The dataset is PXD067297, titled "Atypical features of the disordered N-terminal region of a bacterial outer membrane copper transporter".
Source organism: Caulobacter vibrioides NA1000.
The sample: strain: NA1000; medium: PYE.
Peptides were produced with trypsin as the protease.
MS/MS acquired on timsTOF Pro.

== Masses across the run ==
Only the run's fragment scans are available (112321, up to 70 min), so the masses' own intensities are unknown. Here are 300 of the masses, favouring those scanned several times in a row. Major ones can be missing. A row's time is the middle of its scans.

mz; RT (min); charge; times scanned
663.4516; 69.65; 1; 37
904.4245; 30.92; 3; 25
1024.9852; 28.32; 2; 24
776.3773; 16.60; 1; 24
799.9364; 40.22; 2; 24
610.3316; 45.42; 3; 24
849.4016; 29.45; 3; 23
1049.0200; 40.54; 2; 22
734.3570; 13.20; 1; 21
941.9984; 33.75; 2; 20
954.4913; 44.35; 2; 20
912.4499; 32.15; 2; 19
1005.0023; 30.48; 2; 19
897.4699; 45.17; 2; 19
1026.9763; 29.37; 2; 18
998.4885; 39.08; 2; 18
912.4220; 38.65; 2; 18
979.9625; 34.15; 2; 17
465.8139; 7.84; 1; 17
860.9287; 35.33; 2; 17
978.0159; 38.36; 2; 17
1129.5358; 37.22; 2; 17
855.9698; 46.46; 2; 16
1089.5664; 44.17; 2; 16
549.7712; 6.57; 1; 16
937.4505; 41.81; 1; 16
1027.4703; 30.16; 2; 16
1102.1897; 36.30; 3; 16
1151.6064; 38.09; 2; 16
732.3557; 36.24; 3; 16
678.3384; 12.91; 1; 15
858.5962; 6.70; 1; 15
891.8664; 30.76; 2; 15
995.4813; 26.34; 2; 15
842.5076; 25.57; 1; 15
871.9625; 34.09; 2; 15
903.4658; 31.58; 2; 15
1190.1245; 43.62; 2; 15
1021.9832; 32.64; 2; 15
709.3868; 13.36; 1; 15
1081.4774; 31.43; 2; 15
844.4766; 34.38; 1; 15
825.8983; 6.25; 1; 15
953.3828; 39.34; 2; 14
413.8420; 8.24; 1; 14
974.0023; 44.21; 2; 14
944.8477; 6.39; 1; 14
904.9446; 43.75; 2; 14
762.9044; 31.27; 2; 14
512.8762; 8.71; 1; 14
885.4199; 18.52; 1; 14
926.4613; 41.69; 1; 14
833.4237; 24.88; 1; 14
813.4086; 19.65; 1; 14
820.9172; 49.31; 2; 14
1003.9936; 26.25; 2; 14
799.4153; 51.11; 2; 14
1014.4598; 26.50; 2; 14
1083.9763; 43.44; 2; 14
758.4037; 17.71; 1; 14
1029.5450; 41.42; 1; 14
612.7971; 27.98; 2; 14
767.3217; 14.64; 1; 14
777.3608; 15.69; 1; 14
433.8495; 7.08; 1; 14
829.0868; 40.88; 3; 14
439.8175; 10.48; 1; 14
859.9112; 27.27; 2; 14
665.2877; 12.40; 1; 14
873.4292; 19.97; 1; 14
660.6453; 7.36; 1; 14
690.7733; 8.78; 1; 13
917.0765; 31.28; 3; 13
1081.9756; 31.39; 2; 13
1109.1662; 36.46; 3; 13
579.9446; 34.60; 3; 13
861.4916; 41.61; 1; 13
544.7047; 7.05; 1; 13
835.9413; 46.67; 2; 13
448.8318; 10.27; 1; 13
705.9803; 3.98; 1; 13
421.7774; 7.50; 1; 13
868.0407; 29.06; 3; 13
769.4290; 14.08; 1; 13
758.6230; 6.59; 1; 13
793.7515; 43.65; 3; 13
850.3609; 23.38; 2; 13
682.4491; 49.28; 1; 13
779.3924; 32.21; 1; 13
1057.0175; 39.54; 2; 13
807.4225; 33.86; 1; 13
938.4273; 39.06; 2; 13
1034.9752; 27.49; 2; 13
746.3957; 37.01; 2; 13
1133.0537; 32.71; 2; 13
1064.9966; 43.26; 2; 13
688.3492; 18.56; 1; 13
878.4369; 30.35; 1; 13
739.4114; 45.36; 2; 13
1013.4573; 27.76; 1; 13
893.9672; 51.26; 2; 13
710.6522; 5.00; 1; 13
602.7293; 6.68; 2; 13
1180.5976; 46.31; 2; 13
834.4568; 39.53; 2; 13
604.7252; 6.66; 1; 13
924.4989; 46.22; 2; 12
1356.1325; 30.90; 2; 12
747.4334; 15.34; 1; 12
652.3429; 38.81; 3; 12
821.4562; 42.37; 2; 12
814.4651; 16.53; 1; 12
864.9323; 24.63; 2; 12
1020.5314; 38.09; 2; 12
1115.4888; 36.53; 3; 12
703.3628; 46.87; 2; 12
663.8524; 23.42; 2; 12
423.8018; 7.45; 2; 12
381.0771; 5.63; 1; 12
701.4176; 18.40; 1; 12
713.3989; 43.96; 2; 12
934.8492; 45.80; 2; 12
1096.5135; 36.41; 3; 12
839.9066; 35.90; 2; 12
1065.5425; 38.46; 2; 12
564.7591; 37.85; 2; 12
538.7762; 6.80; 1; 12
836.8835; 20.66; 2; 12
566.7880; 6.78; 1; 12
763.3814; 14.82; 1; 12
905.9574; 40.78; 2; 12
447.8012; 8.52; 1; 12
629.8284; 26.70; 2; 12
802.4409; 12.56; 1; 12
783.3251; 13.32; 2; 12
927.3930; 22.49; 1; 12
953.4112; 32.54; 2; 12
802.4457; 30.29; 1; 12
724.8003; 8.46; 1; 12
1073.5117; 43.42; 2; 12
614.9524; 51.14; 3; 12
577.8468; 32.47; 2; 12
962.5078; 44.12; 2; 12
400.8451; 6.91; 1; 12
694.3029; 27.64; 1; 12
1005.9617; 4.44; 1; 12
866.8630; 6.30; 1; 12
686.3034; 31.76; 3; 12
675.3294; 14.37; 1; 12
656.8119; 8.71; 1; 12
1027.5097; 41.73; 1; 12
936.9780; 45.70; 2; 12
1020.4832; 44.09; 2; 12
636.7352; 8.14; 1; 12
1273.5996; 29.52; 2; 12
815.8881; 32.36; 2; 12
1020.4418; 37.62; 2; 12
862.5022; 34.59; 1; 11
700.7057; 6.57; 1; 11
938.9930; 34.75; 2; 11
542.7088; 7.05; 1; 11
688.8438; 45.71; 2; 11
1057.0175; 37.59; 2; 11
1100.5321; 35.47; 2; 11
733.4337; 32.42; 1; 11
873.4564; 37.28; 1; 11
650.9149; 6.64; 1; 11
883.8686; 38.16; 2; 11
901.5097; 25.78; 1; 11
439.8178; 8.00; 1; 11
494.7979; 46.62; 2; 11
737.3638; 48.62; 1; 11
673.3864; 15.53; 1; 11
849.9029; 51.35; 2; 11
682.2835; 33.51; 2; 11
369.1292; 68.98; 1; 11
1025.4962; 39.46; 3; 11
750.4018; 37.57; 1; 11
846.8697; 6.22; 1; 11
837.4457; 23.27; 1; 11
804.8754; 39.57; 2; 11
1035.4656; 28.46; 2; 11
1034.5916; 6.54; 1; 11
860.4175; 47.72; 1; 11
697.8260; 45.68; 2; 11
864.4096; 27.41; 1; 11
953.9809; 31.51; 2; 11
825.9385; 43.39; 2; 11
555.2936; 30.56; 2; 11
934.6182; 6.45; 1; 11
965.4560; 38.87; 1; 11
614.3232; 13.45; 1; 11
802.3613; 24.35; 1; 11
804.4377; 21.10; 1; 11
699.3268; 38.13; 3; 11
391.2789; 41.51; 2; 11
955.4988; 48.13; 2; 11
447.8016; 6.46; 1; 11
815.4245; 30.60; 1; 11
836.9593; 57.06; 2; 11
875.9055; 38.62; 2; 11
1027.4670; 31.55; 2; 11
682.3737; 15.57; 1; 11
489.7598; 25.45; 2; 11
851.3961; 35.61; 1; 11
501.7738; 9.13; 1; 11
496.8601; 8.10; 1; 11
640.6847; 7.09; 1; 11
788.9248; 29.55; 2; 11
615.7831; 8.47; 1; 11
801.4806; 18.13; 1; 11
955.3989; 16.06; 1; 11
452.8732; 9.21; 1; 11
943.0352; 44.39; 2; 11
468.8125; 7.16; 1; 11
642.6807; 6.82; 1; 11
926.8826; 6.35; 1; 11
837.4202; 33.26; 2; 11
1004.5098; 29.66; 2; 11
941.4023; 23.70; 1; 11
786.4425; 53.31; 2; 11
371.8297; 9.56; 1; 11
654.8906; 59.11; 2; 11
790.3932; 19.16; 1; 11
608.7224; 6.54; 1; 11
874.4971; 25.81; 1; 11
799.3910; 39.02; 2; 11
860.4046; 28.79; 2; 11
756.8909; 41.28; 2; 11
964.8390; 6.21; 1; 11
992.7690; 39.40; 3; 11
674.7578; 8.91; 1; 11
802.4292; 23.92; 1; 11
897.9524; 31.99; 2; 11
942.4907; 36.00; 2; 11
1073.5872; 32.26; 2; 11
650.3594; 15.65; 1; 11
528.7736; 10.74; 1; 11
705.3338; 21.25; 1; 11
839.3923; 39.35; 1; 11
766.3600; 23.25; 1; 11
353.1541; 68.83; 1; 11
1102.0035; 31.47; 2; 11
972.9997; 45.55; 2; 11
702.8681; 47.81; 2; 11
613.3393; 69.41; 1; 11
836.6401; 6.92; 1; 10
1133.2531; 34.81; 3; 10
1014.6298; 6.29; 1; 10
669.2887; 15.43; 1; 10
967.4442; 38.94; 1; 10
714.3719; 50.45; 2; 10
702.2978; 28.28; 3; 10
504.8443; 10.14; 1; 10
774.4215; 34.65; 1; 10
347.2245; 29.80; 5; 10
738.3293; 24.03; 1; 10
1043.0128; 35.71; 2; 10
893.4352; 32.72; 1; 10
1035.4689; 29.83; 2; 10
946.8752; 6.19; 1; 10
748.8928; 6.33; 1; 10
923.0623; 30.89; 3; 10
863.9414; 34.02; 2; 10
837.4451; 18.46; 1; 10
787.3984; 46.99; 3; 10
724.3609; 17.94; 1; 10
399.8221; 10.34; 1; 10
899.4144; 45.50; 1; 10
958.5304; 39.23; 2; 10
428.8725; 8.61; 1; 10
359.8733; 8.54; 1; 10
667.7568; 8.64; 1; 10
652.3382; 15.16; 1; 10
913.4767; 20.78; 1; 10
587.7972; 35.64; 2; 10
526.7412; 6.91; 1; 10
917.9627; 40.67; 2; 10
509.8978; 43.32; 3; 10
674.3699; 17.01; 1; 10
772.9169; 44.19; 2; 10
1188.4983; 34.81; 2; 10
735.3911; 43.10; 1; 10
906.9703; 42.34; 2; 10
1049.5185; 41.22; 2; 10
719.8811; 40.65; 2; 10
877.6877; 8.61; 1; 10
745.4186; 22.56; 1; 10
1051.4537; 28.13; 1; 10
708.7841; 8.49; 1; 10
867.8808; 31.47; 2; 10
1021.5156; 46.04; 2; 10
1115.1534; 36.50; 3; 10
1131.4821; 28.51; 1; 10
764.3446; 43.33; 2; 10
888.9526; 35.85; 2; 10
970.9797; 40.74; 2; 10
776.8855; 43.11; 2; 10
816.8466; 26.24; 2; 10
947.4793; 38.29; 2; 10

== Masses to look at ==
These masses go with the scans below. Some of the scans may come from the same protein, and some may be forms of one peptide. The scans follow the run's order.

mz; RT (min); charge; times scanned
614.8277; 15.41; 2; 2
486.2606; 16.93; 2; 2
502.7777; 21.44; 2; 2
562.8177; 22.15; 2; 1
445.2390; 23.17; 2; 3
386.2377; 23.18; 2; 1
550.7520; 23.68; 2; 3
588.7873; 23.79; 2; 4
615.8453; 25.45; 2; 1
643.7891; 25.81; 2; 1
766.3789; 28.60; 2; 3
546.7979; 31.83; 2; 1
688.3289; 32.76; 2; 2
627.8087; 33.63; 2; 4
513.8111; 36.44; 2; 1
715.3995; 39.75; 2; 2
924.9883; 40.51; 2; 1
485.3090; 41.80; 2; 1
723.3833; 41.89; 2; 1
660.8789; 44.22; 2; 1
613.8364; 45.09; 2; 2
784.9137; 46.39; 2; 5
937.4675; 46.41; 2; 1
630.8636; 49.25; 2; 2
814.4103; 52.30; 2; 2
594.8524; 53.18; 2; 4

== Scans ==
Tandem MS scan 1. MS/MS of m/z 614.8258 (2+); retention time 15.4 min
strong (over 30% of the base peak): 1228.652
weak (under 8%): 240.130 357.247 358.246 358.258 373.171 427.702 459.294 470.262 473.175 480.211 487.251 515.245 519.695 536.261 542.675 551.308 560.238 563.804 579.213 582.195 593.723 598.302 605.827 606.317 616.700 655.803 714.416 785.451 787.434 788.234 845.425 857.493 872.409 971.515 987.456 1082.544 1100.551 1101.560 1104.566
Annotation: 1228.652 [parent], 785.451 [y8], 872.409 [b9], 971.515 [y10], 606.317 [parent-NH3 2+], 515.245 [b5], 714.416 [y7], 605.827 [parent-H2O 2+], 487.251 [a5], 373.171 [b3], 1100.551 [y11], 427.702 [b9-H2O 2+], 1082.544 [b11], 357.247 [y3]
Putative IDs:
1. KEDAAAGQTPIK [99%]
Protein: ABC transporter substrate-binding protein (CCNA_02716, A0A0H3CCW7)

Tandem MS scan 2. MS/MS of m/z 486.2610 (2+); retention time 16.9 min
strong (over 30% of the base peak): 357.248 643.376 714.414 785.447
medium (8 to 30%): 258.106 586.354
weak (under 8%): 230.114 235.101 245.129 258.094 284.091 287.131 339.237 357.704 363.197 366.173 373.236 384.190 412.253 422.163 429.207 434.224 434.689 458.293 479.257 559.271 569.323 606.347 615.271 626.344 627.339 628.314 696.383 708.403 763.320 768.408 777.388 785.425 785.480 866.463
Compared with scan 1, this peptide measures about 257.13 Da lighter. Recurring here: scan 1's y3, y7 and y8. Shifted by that mass: that scan's b9 to 615.271 (b7 here).
Annotation: 714.414 [y7], 643.376 [y6], 785.447 [y8], 357.248 [y3], 258.106 [b3], 586.354 [y5], 569.323 [y5-NH3], 357.704 [y7 2+], 458.293 [y4], 615.271 [b7], 287.131 [int(GQT)], 768.408 [y8-NH3], 626.344 [y6-NH3], 230.114 [a3], 339.237 [y3-H2O]
Putative IDs:
1. DAAAGQTPIK [99%]
Protein: ABC transporter substrate-binding protein (CCNA_02716, A0A0H3CCW7)

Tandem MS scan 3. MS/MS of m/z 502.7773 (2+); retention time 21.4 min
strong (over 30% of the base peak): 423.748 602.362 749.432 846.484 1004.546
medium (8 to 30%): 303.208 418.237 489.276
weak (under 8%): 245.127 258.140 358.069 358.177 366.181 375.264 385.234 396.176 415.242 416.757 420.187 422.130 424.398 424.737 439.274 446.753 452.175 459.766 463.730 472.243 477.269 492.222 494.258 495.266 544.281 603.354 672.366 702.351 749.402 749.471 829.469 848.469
Annotation: 846.484 [y7], 602.362 [y5], 749.432 [y6], 423.748 [y7 2+], 1004.546 [parent], 489.276 [y4], 303.208 [y2], 418.237 [y3], 472.243 [y4-NH3], 829.469 [y7-NH3], 245.127 [int(PF)], 494.258 [parent-NH3 2+], 702.351 [b7]
Putative IDs:
1. SAPFLADKR [99%]
Protein: ABC transporter substrate-binding protein (CCNA_02716, A0A0H3CCW7)

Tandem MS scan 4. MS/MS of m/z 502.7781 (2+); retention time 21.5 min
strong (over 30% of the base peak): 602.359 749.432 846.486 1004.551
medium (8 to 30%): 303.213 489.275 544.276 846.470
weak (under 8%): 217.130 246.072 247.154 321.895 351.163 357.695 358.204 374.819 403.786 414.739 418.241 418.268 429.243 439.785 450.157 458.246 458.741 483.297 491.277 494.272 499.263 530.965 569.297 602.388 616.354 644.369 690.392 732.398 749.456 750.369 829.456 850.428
Same precursor as scan 3 and at about the same time. Shared peaks include that scan's y2, y3, y4, y5, y6 and y7.
Annotation: 846.486 [y7], 1004.551 [parent], 749.432 [y6], 602.359 [y5], 303.213 [y2], 544.276 [int(PFLAD)], 489.275 [y4], 732.398 [y6-NH3], 829.456 [y7-NH3], 569.297 [b6-H2O], 414.739 [y7-H2O 2+], 494.272 [parent-NH3 2+], 418.241 [y3]
Putative IDs:
1. SAPFLADKR [99%]
Protein: ABC transporter substrate-binding protein (CCNA_02716, A0A0H3CCW7)

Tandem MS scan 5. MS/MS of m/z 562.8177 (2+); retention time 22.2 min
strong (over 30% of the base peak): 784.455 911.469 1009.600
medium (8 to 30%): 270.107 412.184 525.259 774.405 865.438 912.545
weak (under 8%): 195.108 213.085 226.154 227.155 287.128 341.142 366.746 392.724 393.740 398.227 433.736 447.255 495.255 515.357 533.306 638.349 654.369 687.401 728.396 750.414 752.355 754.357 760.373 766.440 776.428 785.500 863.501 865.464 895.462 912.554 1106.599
Annotation: 784.455 [y8], 1009.600 [y10], 865.438 [b9], 270.107 [int(PGD)], 412.184 [int(PGDAA)], 515.357 [y5], 912.554 [y9], 766.440 [y8-H2O], 226.154 [int(PK)], 752.355 [b8], 687.401 [y7], 495.255 [b5], 213.085 [b2], 341.142 [int(PGDA)]
Putative IDs:
1. DPKPGDAAILK [99%]
Protein: ABC transporter substrate-binding protein (CCNA_02716, A0A0H3CCW7)

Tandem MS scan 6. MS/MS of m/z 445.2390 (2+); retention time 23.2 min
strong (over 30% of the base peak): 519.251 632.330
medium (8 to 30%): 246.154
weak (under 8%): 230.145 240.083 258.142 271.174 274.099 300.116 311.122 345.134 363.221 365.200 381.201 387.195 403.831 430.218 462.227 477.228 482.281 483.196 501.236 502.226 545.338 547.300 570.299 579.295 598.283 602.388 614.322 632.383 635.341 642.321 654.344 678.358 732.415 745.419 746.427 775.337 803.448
Annotation: 519.251 [y5], 632.330 [y6], 246.154 [y2], 614.322 [y6-H2O], 258.142 [b3], 502.226 [y5-NH3], 501.236 [y5-H2O], 274.099 [int(GTD)], 230.145 [a3], 462.227 [y4], 745.419 [y7]
Putative IDs:
1. SGLLGTDAR [99%]
Protein: Hot dog superfamily thioesterase (CCNA_00361, A0A0H3C3E4)

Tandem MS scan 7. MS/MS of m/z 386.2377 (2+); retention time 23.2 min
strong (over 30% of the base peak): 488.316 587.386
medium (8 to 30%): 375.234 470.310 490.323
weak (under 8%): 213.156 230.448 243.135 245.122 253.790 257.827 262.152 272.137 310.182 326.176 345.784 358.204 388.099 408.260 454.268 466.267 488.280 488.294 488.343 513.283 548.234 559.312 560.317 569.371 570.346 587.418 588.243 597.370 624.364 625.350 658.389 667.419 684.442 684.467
Annotation: 587.386 [y5], 488.316 [y4], 375.234 [y3], 470.310 [y4-H2O], 358.204 [y3-NH3], 684.442 [y6], 597.370 [b6], 262.152 [y2], 245.122 [y2-NH3], 569.371 [y5-H2O], 667.419 [y6-NH3]
Putative IDs:
1. SPVILSR [99%]
Protein: Probable coniferyl aldehyde dehydrogenase (calB, Q9A777)

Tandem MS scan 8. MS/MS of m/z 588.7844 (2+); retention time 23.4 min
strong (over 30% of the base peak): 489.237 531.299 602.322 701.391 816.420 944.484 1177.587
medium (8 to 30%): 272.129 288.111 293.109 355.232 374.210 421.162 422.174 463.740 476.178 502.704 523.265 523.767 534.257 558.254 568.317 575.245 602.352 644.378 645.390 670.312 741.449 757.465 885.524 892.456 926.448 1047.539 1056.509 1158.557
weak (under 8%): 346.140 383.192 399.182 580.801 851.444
Annotation: 816.420 [y7], 489.237 [y4], 701.391 [y6], 602.322 [y5], 944.484 [y8], 463.740 [y8-H2O 2+], 476.178 [b4], 523.767 [y9 2+ isotope], 670.312 [b6-H2O], 575.245 [b5], 374.210 [y3], 523.265 [y9 2+]
Putative IDs:
1. MTQDVLDQAR [99%]
Protein: ABC transporter substrate-binding protein (CCNA_02716, A0A0H3CCW7)

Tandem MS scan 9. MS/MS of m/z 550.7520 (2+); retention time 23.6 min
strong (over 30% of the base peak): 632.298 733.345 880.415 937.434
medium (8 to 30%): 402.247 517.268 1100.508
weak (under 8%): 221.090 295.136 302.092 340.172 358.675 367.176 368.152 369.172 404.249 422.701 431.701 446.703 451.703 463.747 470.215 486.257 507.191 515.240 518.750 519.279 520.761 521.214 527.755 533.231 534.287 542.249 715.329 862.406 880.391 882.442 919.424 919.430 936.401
Annotation: 733.345 [y6], 937.434 [y8], 880.415 [y7], 632.298 [y5], 402.247 [y3], 517.268 [y4], 862.406 [y7-H2O], 919.430 [y8-H2O], 221.090 [b2], 431.701 [y7-H2O 2+], 715.329 [y6-H2O], 367.176 [y6 2+]
Putative IDs:
1. YGFTDDQVR [99%]
Protein: ABC transporter substrate-binding protein (CCNA_02716, A0A0H3CCW7)

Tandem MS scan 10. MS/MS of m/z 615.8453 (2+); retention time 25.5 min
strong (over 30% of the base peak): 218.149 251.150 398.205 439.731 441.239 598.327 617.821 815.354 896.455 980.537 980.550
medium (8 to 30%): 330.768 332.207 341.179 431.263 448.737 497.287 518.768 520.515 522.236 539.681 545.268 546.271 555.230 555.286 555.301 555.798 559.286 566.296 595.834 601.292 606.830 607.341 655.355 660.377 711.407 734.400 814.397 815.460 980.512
Annotation: 980.537 [y10], 441.239 [y9 2+], 251.150 [b2], 218.149 [y2], 896.455 [b9-H2O], 598.327 [b5], 655.355 [b6], 332.207 [b3-H2O], 734.400 [y8], 448.737 [b9-H2O 2+], 497.287 [b4]
Putative IDs:
1. HLVFTGATSVAK [99%]
Protein: Probable coniferyl aldehyde dehydrogenase (calB, Q9A777)

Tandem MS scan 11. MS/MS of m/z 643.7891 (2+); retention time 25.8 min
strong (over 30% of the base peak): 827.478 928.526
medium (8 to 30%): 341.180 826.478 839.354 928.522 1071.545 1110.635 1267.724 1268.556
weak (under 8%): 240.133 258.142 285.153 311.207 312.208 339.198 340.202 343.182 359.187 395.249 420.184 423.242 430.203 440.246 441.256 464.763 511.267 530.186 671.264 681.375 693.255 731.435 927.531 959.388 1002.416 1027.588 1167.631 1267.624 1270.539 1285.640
Annotation: 839.354 [y7], 959.388 [b9-H2O], 285.153 [b3], 420.184 [y7 2+], 1002.416 [y8], 671.264 [y5], 430.203 [b4-H2O]
Putative IDs:
1. QGVYPADMDYK [70%]
2. other [30%]
Protein: ABC transporter substrate-binding protein (CCNA_02716, A0A0H3CCW7), if the peptide is right

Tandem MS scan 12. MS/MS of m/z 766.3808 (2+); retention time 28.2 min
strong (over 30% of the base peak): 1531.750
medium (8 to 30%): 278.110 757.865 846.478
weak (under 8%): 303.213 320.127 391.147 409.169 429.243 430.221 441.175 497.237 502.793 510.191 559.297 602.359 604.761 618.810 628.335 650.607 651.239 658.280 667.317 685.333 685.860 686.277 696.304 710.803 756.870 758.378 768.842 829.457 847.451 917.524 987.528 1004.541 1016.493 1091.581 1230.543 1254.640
Against scan 4, the neutral mass is about 527.21 Da heavier. Shared peaks include scan 4's y2, y5 and y7.
Annotation: 1531.750 [parent], 846.478 [y7], 757.865 [parent-NH3 2+], 278.110 [b2], 917.524 [y8], 1091.581 [y10], 303.213 [y2], 686.277 [b6], 510.191 [b4-H2O], 1004.541 [y9], 441.175 [b3], 409.169 [int(YSSA)], 602.359 [y5], 829.457 [y7-NH3], 658.280 [a6], 987.528 [y9-NH3], 1254.640 [y11]
Putative IDs:
1. YNYSSAPFLADKR [99%]
Protein: ABC transporter substrate-binding protein (CCNA_02716, A0A0H3CCW7)

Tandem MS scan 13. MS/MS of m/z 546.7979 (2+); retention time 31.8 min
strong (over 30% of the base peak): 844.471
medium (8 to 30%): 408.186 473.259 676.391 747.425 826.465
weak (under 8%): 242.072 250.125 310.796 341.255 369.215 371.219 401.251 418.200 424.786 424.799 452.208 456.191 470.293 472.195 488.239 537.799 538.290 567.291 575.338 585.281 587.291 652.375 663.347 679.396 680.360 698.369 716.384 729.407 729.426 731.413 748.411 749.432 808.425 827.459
Annotation: 844.471 [y8], 747.425 [y7], 676.391 [y6], 826.465 [y8-H2O], 473.259 [y9 2+], 585.281 [int(PATSDL)], 575.338 [y5], 538.290 [parent-NH3 2+], 827.459 [y8-NH3], 537.799 [parent-H2O 2+], 729.407 [y7-H2O], 470.293 [y4-H2O], 587.291 [b6-H2O]
Putative IDs:
1. FTPATSDLLK [99%]
Protein: Probable coniferyl aldehyde dehydrogenase (calB, Q9A777)

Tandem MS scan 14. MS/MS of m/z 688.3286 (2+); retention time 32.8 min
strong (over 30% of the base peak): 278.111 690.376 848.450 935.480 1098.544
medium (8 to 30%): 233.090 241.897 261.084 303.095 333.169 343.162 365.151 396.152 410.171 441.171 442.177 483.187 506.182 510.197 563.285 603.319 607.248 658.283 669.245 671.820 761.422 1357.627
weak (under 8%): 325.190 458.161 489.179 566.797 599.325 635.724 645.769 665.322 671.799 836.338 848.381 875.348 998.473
Relative to scan 12, the neutral mass is about 156.10 Da lighter. Shared peaks include scan 12's b2 and b3. Shifted by that mass: scan 12's y7 to 690.376 (y6 here), y8 to 761.422 (y7 here), y9 to 848.450 (y8 here), y10 to 935.480 (y9 here), y11 to 1098.544 (y10 here).
Annotation: 690.376 [y6], 935.480 [y9], 848.450 [y8], 278.111 [b2], 1098.544 [y10], 761.422 [y7], 343.162 [int(SSAP)], 669.245 [b6-NH3], 441.171 [b3], 261.084 [b2-NH3], 510.197 [b4-H2O]
Putative IDs:
1. YNYSSAPFLADK [90%]
Protein: ABC transporter substrate-binding protein (CCNA_02716, A0A0H3CCW7)

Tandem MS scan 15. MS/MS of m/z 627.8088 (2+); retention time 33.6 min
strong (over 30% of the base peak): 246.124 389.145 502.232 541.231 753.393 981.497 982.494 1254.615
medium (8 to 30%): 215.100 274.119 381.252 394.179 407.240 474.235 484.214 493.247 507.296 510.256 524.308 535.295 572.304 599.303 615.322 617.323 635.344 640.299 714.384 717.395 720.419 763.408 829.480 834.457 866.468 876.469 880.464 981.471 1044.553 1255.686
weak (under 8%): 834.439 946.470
Annotation: 541.231 [y5], 389.145 [b3], 502.232 [b4], 246.124 [a2], 982.494 [y9 isotope], 981.497 [y9], 753.393 [y7], 1254.615 [parent], 484.214 [y4], 274.119 [b2], 640.299 [y6], 866.468 [y8], 615.322 [b5], 474.235 [a4], 714.384 [b6], 510.256 [b9-NH3 2+], 407.240 [int(LVGH)]
Putative IDs:
1. C(cam)IDLLVGHQAE [99%]
Protein: Probable coniferyl aldehyde dehydrogenase (calB, Q9A777)

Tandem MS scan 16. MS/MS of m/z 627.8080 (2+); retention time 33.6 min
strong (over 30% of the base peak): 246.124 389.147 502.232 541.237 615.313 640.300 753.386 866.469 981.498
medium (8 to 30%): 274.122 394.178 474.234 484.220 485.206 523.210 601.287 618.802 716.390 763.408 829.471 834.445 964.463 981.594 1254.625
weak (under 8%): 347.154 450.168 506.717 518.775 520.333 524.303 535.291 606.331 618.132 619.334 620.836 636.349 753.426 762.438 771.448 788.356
The same precursor as scan 15 and at about the same time. The peaks in common include scan 15's b4, b5, y4, y5, y6, y7, y8 and y9.
Annotation: 389.147 [b3], 981.498 [y9], 541.237 [y5], 640.300 [y6], 753.386 [y7], 246.124 [a2], 615.313 [b5], 502.232 [b4], 866.469 [y8], 274.122 [b2], 484.220 [y4], 618.802 [parent-H2O 2+], 474.234 [a4], 964.463 [y9-NH3], 347.154 [y3]
Putative IDs:
1. C(cam)IDLLVGHQAE [99%]
Protein: Probable coniferyl aldehyde dehydrogenase (calB, Q9A777)

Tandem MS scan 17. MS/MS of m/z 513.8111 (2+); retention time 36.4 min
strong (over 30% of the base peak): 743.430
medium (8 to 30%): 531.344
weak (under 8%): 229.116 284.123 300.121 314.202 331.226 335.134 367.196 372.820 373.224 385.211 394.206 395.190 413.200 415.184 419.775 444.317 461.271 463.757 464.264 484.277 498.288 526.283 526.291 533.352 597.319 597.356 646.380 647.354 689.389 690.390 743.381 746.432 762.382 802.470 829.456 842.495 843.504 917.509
Annotation: 743.430 [y7], 531.344 [y5], 597.319 [int(PDSLIA)], 413.200 [int(PDSL)], 646.380 [y6], 842.495 [y8], 314.202 [y3-NH3], 526.283 [int(PDSLI)], 444.317 [y4]
Putative IDs:
1. ALVPDSLIAK [99%]
Protein: ABC transporter substrate-binding protein (CCNA_02716, A0A0H3CCW7)

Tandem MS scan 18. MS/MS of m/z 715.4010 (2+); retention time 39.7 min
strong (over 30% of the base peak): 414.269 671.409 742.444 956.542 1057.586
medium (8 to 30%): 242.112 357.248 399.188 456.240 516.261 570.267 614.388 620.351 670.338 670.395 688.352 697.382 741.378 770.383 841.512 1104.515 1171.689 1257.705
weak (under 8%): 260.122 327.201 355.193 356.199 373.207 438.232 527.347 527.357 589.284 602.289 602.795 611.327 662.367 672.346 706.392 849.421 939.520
Annotation: 742.444 [y8], 1057.586 [y11], 671.409 [y7], 956.542 [y10], 414.269 [y4], 841.512 [y9], 1257.705 [y13], 688.352 [b7], 242.112 [b3-H2O], 670.338 [b7-H2O], 620.351 [y13-H2O 2+], 357.248 [y3], 456.240 [b5-H2O], 741.378 [b8-H2O], 614.388 [y6], 373.207 [b4], 327.201 [y7-H2O 2+], 589.284 [b6], 939.520 [y10-NH3], 355.193 [b4-H2O], 706.392 [parent-H2O 2+], 527.357 [y5], 260.122 [b3]
Putative IDs:
1. ATSLTDVAGSIGPLK [99%]
Protein: Probable coniferyl aldehyde dehydrogenase (calB, Q9A777)

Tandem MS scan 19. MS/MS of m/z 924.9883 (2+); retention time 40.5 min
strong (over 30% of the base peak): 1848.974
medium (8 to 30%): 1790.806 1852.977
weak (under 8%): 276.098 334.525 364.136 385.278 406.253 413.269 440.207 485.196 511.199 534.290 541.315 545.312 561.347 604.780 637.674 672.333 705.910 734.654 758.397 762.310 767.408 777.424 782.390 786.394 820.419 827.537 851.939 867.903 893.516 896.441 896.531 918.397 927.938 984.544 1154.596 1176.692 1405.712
Annotation: 1848.974 [parent], 1405.712 [y13], 767.408 [y14 2+], 541.315 [b5], 851.939 [b16 2+], 786.394 [b15-H2O 2+], 672.333 [b13-H2O 2+], 758.397 [y14-H2O 2+]
Putative IDs:
1. AMIKPSEFTPATSDLLK [90%]
Protein: Probable coniferyl aldehyde dehydrogenase (calB, Q9A777)

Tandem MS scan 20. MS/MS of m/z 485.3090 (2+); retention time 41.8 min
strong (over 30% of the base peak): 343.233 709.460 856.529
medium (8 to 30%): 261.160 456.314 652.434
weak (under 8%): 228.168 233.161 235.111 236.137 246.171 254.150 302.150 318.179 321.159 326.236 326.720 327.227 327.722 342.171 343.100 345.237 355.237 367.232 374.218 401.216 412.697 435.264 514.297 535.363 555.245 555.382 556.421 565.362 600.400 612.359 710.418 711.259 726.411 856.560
Annotation: 709.460 [y7], 856.529 [y8], 343.233 [y3], 652.434 [y6], 456.314 [y4], 261.160 [b2], 367.232 [int(GPVL)], 555.382 [y5], 254.150 [int(GPV)], 233.161 [a2], 514.297 [b5], 318.179 [b3], 228.168 [y2-H2O], 302.150 [int(FGP)], 326.720 [y6 2+], 355.237 [y7 2+], 401.216 [int(FGPV)]
Putative IDs:
1. IFGPVLPVK [99%]
Protein: Probable coniferyl aldehyde dehydrogenase (calB, Q9A777)

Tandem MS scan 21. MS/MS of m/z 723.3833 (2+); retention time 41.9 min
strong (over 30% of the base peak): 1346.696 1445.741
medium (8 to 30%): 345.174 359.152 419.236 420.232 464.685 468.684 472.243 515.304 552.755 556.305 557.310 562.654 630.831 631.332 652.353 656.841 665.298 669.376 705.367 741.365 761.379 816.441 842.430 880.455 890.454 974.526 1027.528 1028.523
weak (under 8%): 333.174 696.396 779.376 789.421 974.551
Annotation: 1346.696 [y12], 974.526 [y8], 419.236 [y3], 472.243 [b5], 890.454 [b9], 669.376 [y5], 816.441 [y6], 359.152 [b4], 652.353 [y5-NH3], 1028.523 [b10 isotope], 556.305 [y4], 1027.528 [b10]
Putative IDs:
1. VSDGIGTFIHPFR [99%]
Protein: Hot dog superfamily thioesterase (CCNA_00361, A0A0H3C3E4)

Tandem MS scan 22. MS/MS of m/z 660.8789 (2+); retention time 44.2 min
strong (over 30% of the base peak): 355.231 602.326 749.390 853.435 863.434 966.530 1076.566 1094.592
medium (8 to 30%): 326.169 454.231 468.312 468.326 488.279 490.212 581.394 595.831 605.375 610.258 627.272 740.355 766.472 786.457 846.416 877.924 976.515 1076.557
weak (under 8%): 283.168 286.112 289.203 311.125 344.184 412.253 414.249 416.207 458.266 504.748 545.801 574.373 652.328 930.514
Annotation: 1076.566 [y10-H2O], 853.435 [y8], 355.231 [b3], 1094.592 [y10], 966.530 [y9], 627.272 [y6], 740.355 [y7], 490.212 [y5], 595.831 [y11-NH3 2+], 468.312 [b4], 581.394 [b5]
Putative IDs:
1. ILQLLIHPTSGE [99%]
Protein: Hot dog superfamily thioesterase (CCNA_00361, A0A0H3C3E4)

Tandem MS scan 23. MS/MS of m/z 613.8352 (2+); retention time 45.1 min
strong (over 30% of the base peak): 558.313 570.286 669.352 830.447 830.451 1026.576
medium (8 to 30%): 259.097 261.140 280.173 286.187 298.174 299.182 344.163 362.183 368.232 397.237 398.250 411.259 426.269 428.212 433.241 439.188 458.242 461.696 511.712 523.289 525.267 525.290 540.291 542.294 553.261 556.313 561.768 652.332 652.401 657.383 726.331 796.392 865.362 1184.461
Annotation: 558.313 [y5], 669.352 [b7], 570.286 [b6], 298.174 [int(PVT)], 652.332 [b7-NH3], 261.140 [y2], 553.261 [b6-NH3], 657.383 [y6], 542.294 [a6], 439.188 [b5-H2O], 411.259 [int(PVTL)], 428.212 [int(AENL)]
Putative IDs:
1. AAAENLVPVTLE [75%]
2. other [25%]
Protein: Probable coniferyl aldehyde dehydrogenase (calB, Q9A777), if the peptide is right

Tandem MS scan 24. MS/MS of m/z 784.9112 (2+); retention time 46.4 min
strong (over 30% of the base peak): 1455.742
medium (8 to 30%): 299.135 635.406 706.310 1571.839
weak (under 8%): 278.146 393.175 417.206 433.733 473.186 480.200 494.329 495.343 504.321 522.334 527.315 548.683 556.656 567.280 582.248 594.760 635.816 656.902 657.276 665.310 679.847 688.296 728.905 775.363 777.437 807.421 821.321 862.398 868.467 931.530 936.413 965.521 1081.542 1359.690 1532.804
Annotation: 1455.742 [y13], 635.406 [b6], 706.310 [y6], 688.296 [y6-H2O], 821.321 [y7], 679.847 [y12 2+], 393.175 [y3], 504.321 [b5-H2O], 522.334 [b5]
Putative IDs:
1. IPPTLILDPTDDMK [99%]
Protein: Probable coniferyl aldehyde dehydrogenase (calB, Q9A777)

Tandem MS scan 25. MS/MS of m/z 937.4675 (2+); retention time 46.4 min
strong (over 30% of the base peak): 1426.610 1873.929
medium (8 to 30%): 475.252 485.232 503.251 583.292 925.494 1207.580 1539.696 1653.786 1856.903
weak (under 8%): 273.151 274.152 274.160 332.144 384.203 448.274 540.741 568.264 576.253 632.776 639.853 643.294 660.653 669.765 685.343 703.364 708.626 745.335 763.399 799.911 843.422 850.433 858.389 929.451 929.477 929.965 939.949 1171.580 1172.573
Annotation: 1873.929 [parent], 925.494 [y8-NH3], 485.232 [b6-H2O], 475.252 [a6], 583.292 [y5], 503.251 [b6], 843.422 [y7], 703.364 [b8], 685.343 [b8-H2O], 1171.580 [y10], 799.911 [b16 2+]
Putative IDs:
1. TTSGGVTVNDVIFHVAQE [80%]
2. other [20%]
Protein: Probable coniferyl aldehyde dehydrogenase (calB, Q9A777), if the peptide is right

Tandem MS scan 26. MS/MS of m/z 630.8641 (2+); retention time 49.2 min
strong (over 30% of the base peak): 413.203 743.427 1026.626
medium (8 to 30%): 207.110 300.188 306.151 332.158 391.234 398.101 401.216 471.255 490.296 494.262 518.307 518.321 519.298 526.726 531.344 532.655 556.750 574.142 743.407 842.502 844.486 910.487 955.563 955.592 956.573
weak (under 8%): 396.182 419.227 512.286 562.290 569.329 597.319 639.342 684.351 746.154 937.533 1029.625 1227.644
Compared with scan 17, this peptide measures about 234.11 Da heavier. Shared peaks include that scan's y5, y7 and y8.
Annotation: 743.427 [y7], 1026.626 [y10], 413.203 [int(PDSL)], 306.151 [b3], 518.307 [b5], 842.502 [y8], 531.344 [y5], 207.110 [a2], 401.216 [b4-H2O], 955.592 [y9], 391.234 [a4], 419.227 [b4]
Putative IDs:
1. SFALVPDSLIAK [85%]
2. other [15%]
Protein: ABC transporter substrate-binding protein (CCNA_02716, A0A0H3CCW7)

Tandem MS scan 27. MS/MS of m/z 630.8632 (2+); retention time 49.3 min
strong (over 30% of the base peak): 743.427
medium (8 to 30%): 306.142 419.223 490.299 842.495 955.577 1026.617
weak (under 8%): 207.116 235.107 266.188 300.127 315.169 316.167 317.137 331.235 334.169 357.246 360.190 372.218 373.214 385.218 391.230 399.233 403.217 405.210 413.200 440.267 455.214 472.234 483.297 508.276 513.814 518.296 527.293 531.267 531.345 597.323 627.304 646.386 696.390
Same precursor as scan 26 and at about the same time. Shared peaks include that scan's b3, b4, b5, y5, y7, y8, y9 and y10.
Annotation: 743.427 [y7], 842.495 [y8], 1026.617 [y10], 955.577 [y9], 306.142 [b3], 419.223 [b4], 490.299 [a5], 235.107 [b2], 518.296 [b5], 372.218 [y7 2+], 413.200 [int(PDSL)], 391.230 [a4], 531.345 [y5], 331.235 [y3], 513.814 [y10 2+], 597.323 [int(PDSLIA)]
Putative IDs:
1. SFALVPDSLIAK [99%]
Protein: ABC transporter substrate-binding protein (CCNA_02716, A0A0H3CCW7)

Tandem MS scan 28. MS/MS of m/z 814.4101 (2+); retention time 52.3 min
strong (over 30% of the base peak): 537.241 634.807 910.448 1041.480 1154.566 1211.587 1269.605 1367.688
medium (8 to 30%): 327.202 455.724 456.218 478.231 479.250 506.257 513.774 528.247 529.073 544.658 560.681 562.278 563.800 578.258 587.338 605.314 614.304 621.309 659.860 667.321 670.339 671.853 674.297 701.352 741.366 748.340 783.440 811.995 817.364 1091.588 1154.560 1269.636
Annotation: 1041.480 [b10], 1367.688 [b14], 1211.587 [b12], 910.448 [b9], 537.241 [b6], 1154.566 [b11], 634.807 [b13 2+], 455.724 [b9 2+], 587.338 [y6], 327.202 [int(LGGV)], 1091.588 [y10]
Putative IDs:
1. EAHAGAPLYMLGGVIE [90%]
Protein: Hot dog superfamily thioesterase (CCNA_00361, A0A0H3C3E4)

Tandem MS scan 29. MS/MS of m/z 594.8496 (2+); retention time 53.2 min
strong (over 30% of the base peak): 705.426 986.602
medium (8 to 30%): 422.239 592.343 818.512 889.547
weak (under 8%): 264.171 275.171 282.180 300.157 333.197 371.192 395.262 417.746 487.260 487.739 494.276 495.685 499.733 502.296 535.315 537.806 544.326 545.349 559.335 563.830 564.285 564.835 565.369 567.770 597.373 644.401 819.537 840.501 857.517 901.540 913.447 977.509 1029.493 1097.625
Annotation: 986.602 [y10], 705.426 [y7], 592.343 [y6], 818.512 [y8], 889.547 [y9], 422.239 [y4], 395.262 [int(PAIL)], 275.171 [y3], 371.192 [b4], 544.326 [y11 2+], 282.180 [int(PAI)], 565.369 [int(PAILGL)], 300.157 [b3], 535.315 [y5]
Putative IDs:
1. TTPAILGLFGAK [99%]
Protein: Probable coniferyl aldehyde dehydrogenase (calB, Q9A777)

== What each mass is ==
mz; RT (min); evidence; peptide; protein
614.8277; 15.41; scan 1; KEDAAAGQTPIK; ABC transporter substrate-binding protein (A0A0H3CCW7)
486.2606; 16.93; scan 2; DAAAGQTPIK; ABC transporter substrate-binding protein (A0A0H3CCW7)
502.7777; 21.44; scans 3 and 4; SAPFLADKR; ABC transporter substrate-binding protein (A0A0H3CCW7)
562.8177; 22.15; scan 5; DPKPGDAAILK; ABC transporter substrate-binding protein (A0A0H3CCW7)
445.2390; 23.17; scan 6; SGLLGTDAR; Hot dog superfamily thioesterase (A0A0H3C3E4)
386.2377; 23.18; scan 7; SPVILSR; calB
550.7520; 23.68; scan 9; YGFTDDQVR; ABC transporter substrate-binding protein (A0A0H3CCW7)
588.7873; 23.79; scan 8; MTQDVLDQAR; ABC transporter substrate-binding protein (A0A0H3CCW7)
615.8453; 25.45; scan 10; HLVFTGATSVAK; calB
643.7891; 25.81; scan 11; QGVYPADMDYK (uncertain); ABC transporter substrate-binding protein (A0A0H3CCW7), if the peptide is right
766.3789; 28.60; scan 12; YNYSSAPFLADKR; ABC transporter substrate-binding protein (A0A0H3CCW7)
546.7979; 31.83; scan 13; FTPATSDLLK; calB
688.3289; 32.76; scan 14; YNYSSAPFLADK; ABC transporter substrate-binding protein (A0A0H3CCW7)
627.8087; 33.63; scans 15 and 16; C(cam)IDLLVGHQAE; calB
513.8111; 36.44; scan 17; ALVPDSLIAK; ABC transporter substrate-binding protein (A0A0H3CCW7)
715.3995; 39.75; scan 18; ATSLTDVAGSIGPLK; calB
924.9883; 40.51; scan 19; AMIKPSEFTPATSDLLK; calB
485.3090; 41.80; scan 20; IFGPVLPVK; calB
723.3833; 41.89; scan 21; VSDGIGTFIHPFR; Hot dog superfamily thioesterase (A0A0H3C3E4)
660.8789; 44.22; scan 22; ILQLLIHPTSGE; Hot dog superfamily thioesterase (A0A0H3C3E4)
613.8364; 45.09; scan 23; AAAENLVPVTLE (uncertain); calB, if the peptide is right
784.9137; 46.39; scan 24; IPPTLILDPTDDMK; calB
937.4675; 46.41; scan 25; TTSGGVTVNDVIFHVAQE (uncertain); calB, if the peptide is right
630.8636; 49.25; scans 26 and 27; SFALVPDSLIAK; ABC transporter substrate-binding protein (A0A0H3CCW7)
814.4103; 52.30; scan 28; EAHAGAPLYMLGGVIE; Hot dog superfamily thioesterase (A0A0H3C3E4)
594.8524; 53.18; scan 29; TTPAILGLFGAK; calB

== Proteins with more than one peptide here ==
- Scans 1, 2, 3, 4, 5, 8, 9, 12, 14, 17, 26 and 27: 10 peptides of ABC transporter substrate-binding protein (CCNA_02716, A0A0H3CCW7). These scans cover residues 26-37, 159-167, 169-181, 218-229, 252-262 and 267-276 of its 334 residues. Scan 11 may belong here too.
- Scans 6, 21, 22 and 28: 4 peptides of Hot dog superfamily thioesterase (CCNA_00361, A0A0H3C3E4). These scans cover residues 74-89, 97-108, 201-213 and 252-260 of its 315 residues.
- Scans 7, 10, 13, 15, 16, 18, 19, 20, 24 and 29: 9 peptides of Probable coniferyl aldehyde dehydrogenase (calB, Q9A777). These scans cover residues 45-55, 71-85, 102-113, 151-167, 199-210, 231-237, 341-354 and 360-368 of its 485 residues. Scans 23 and 25 may belong here too.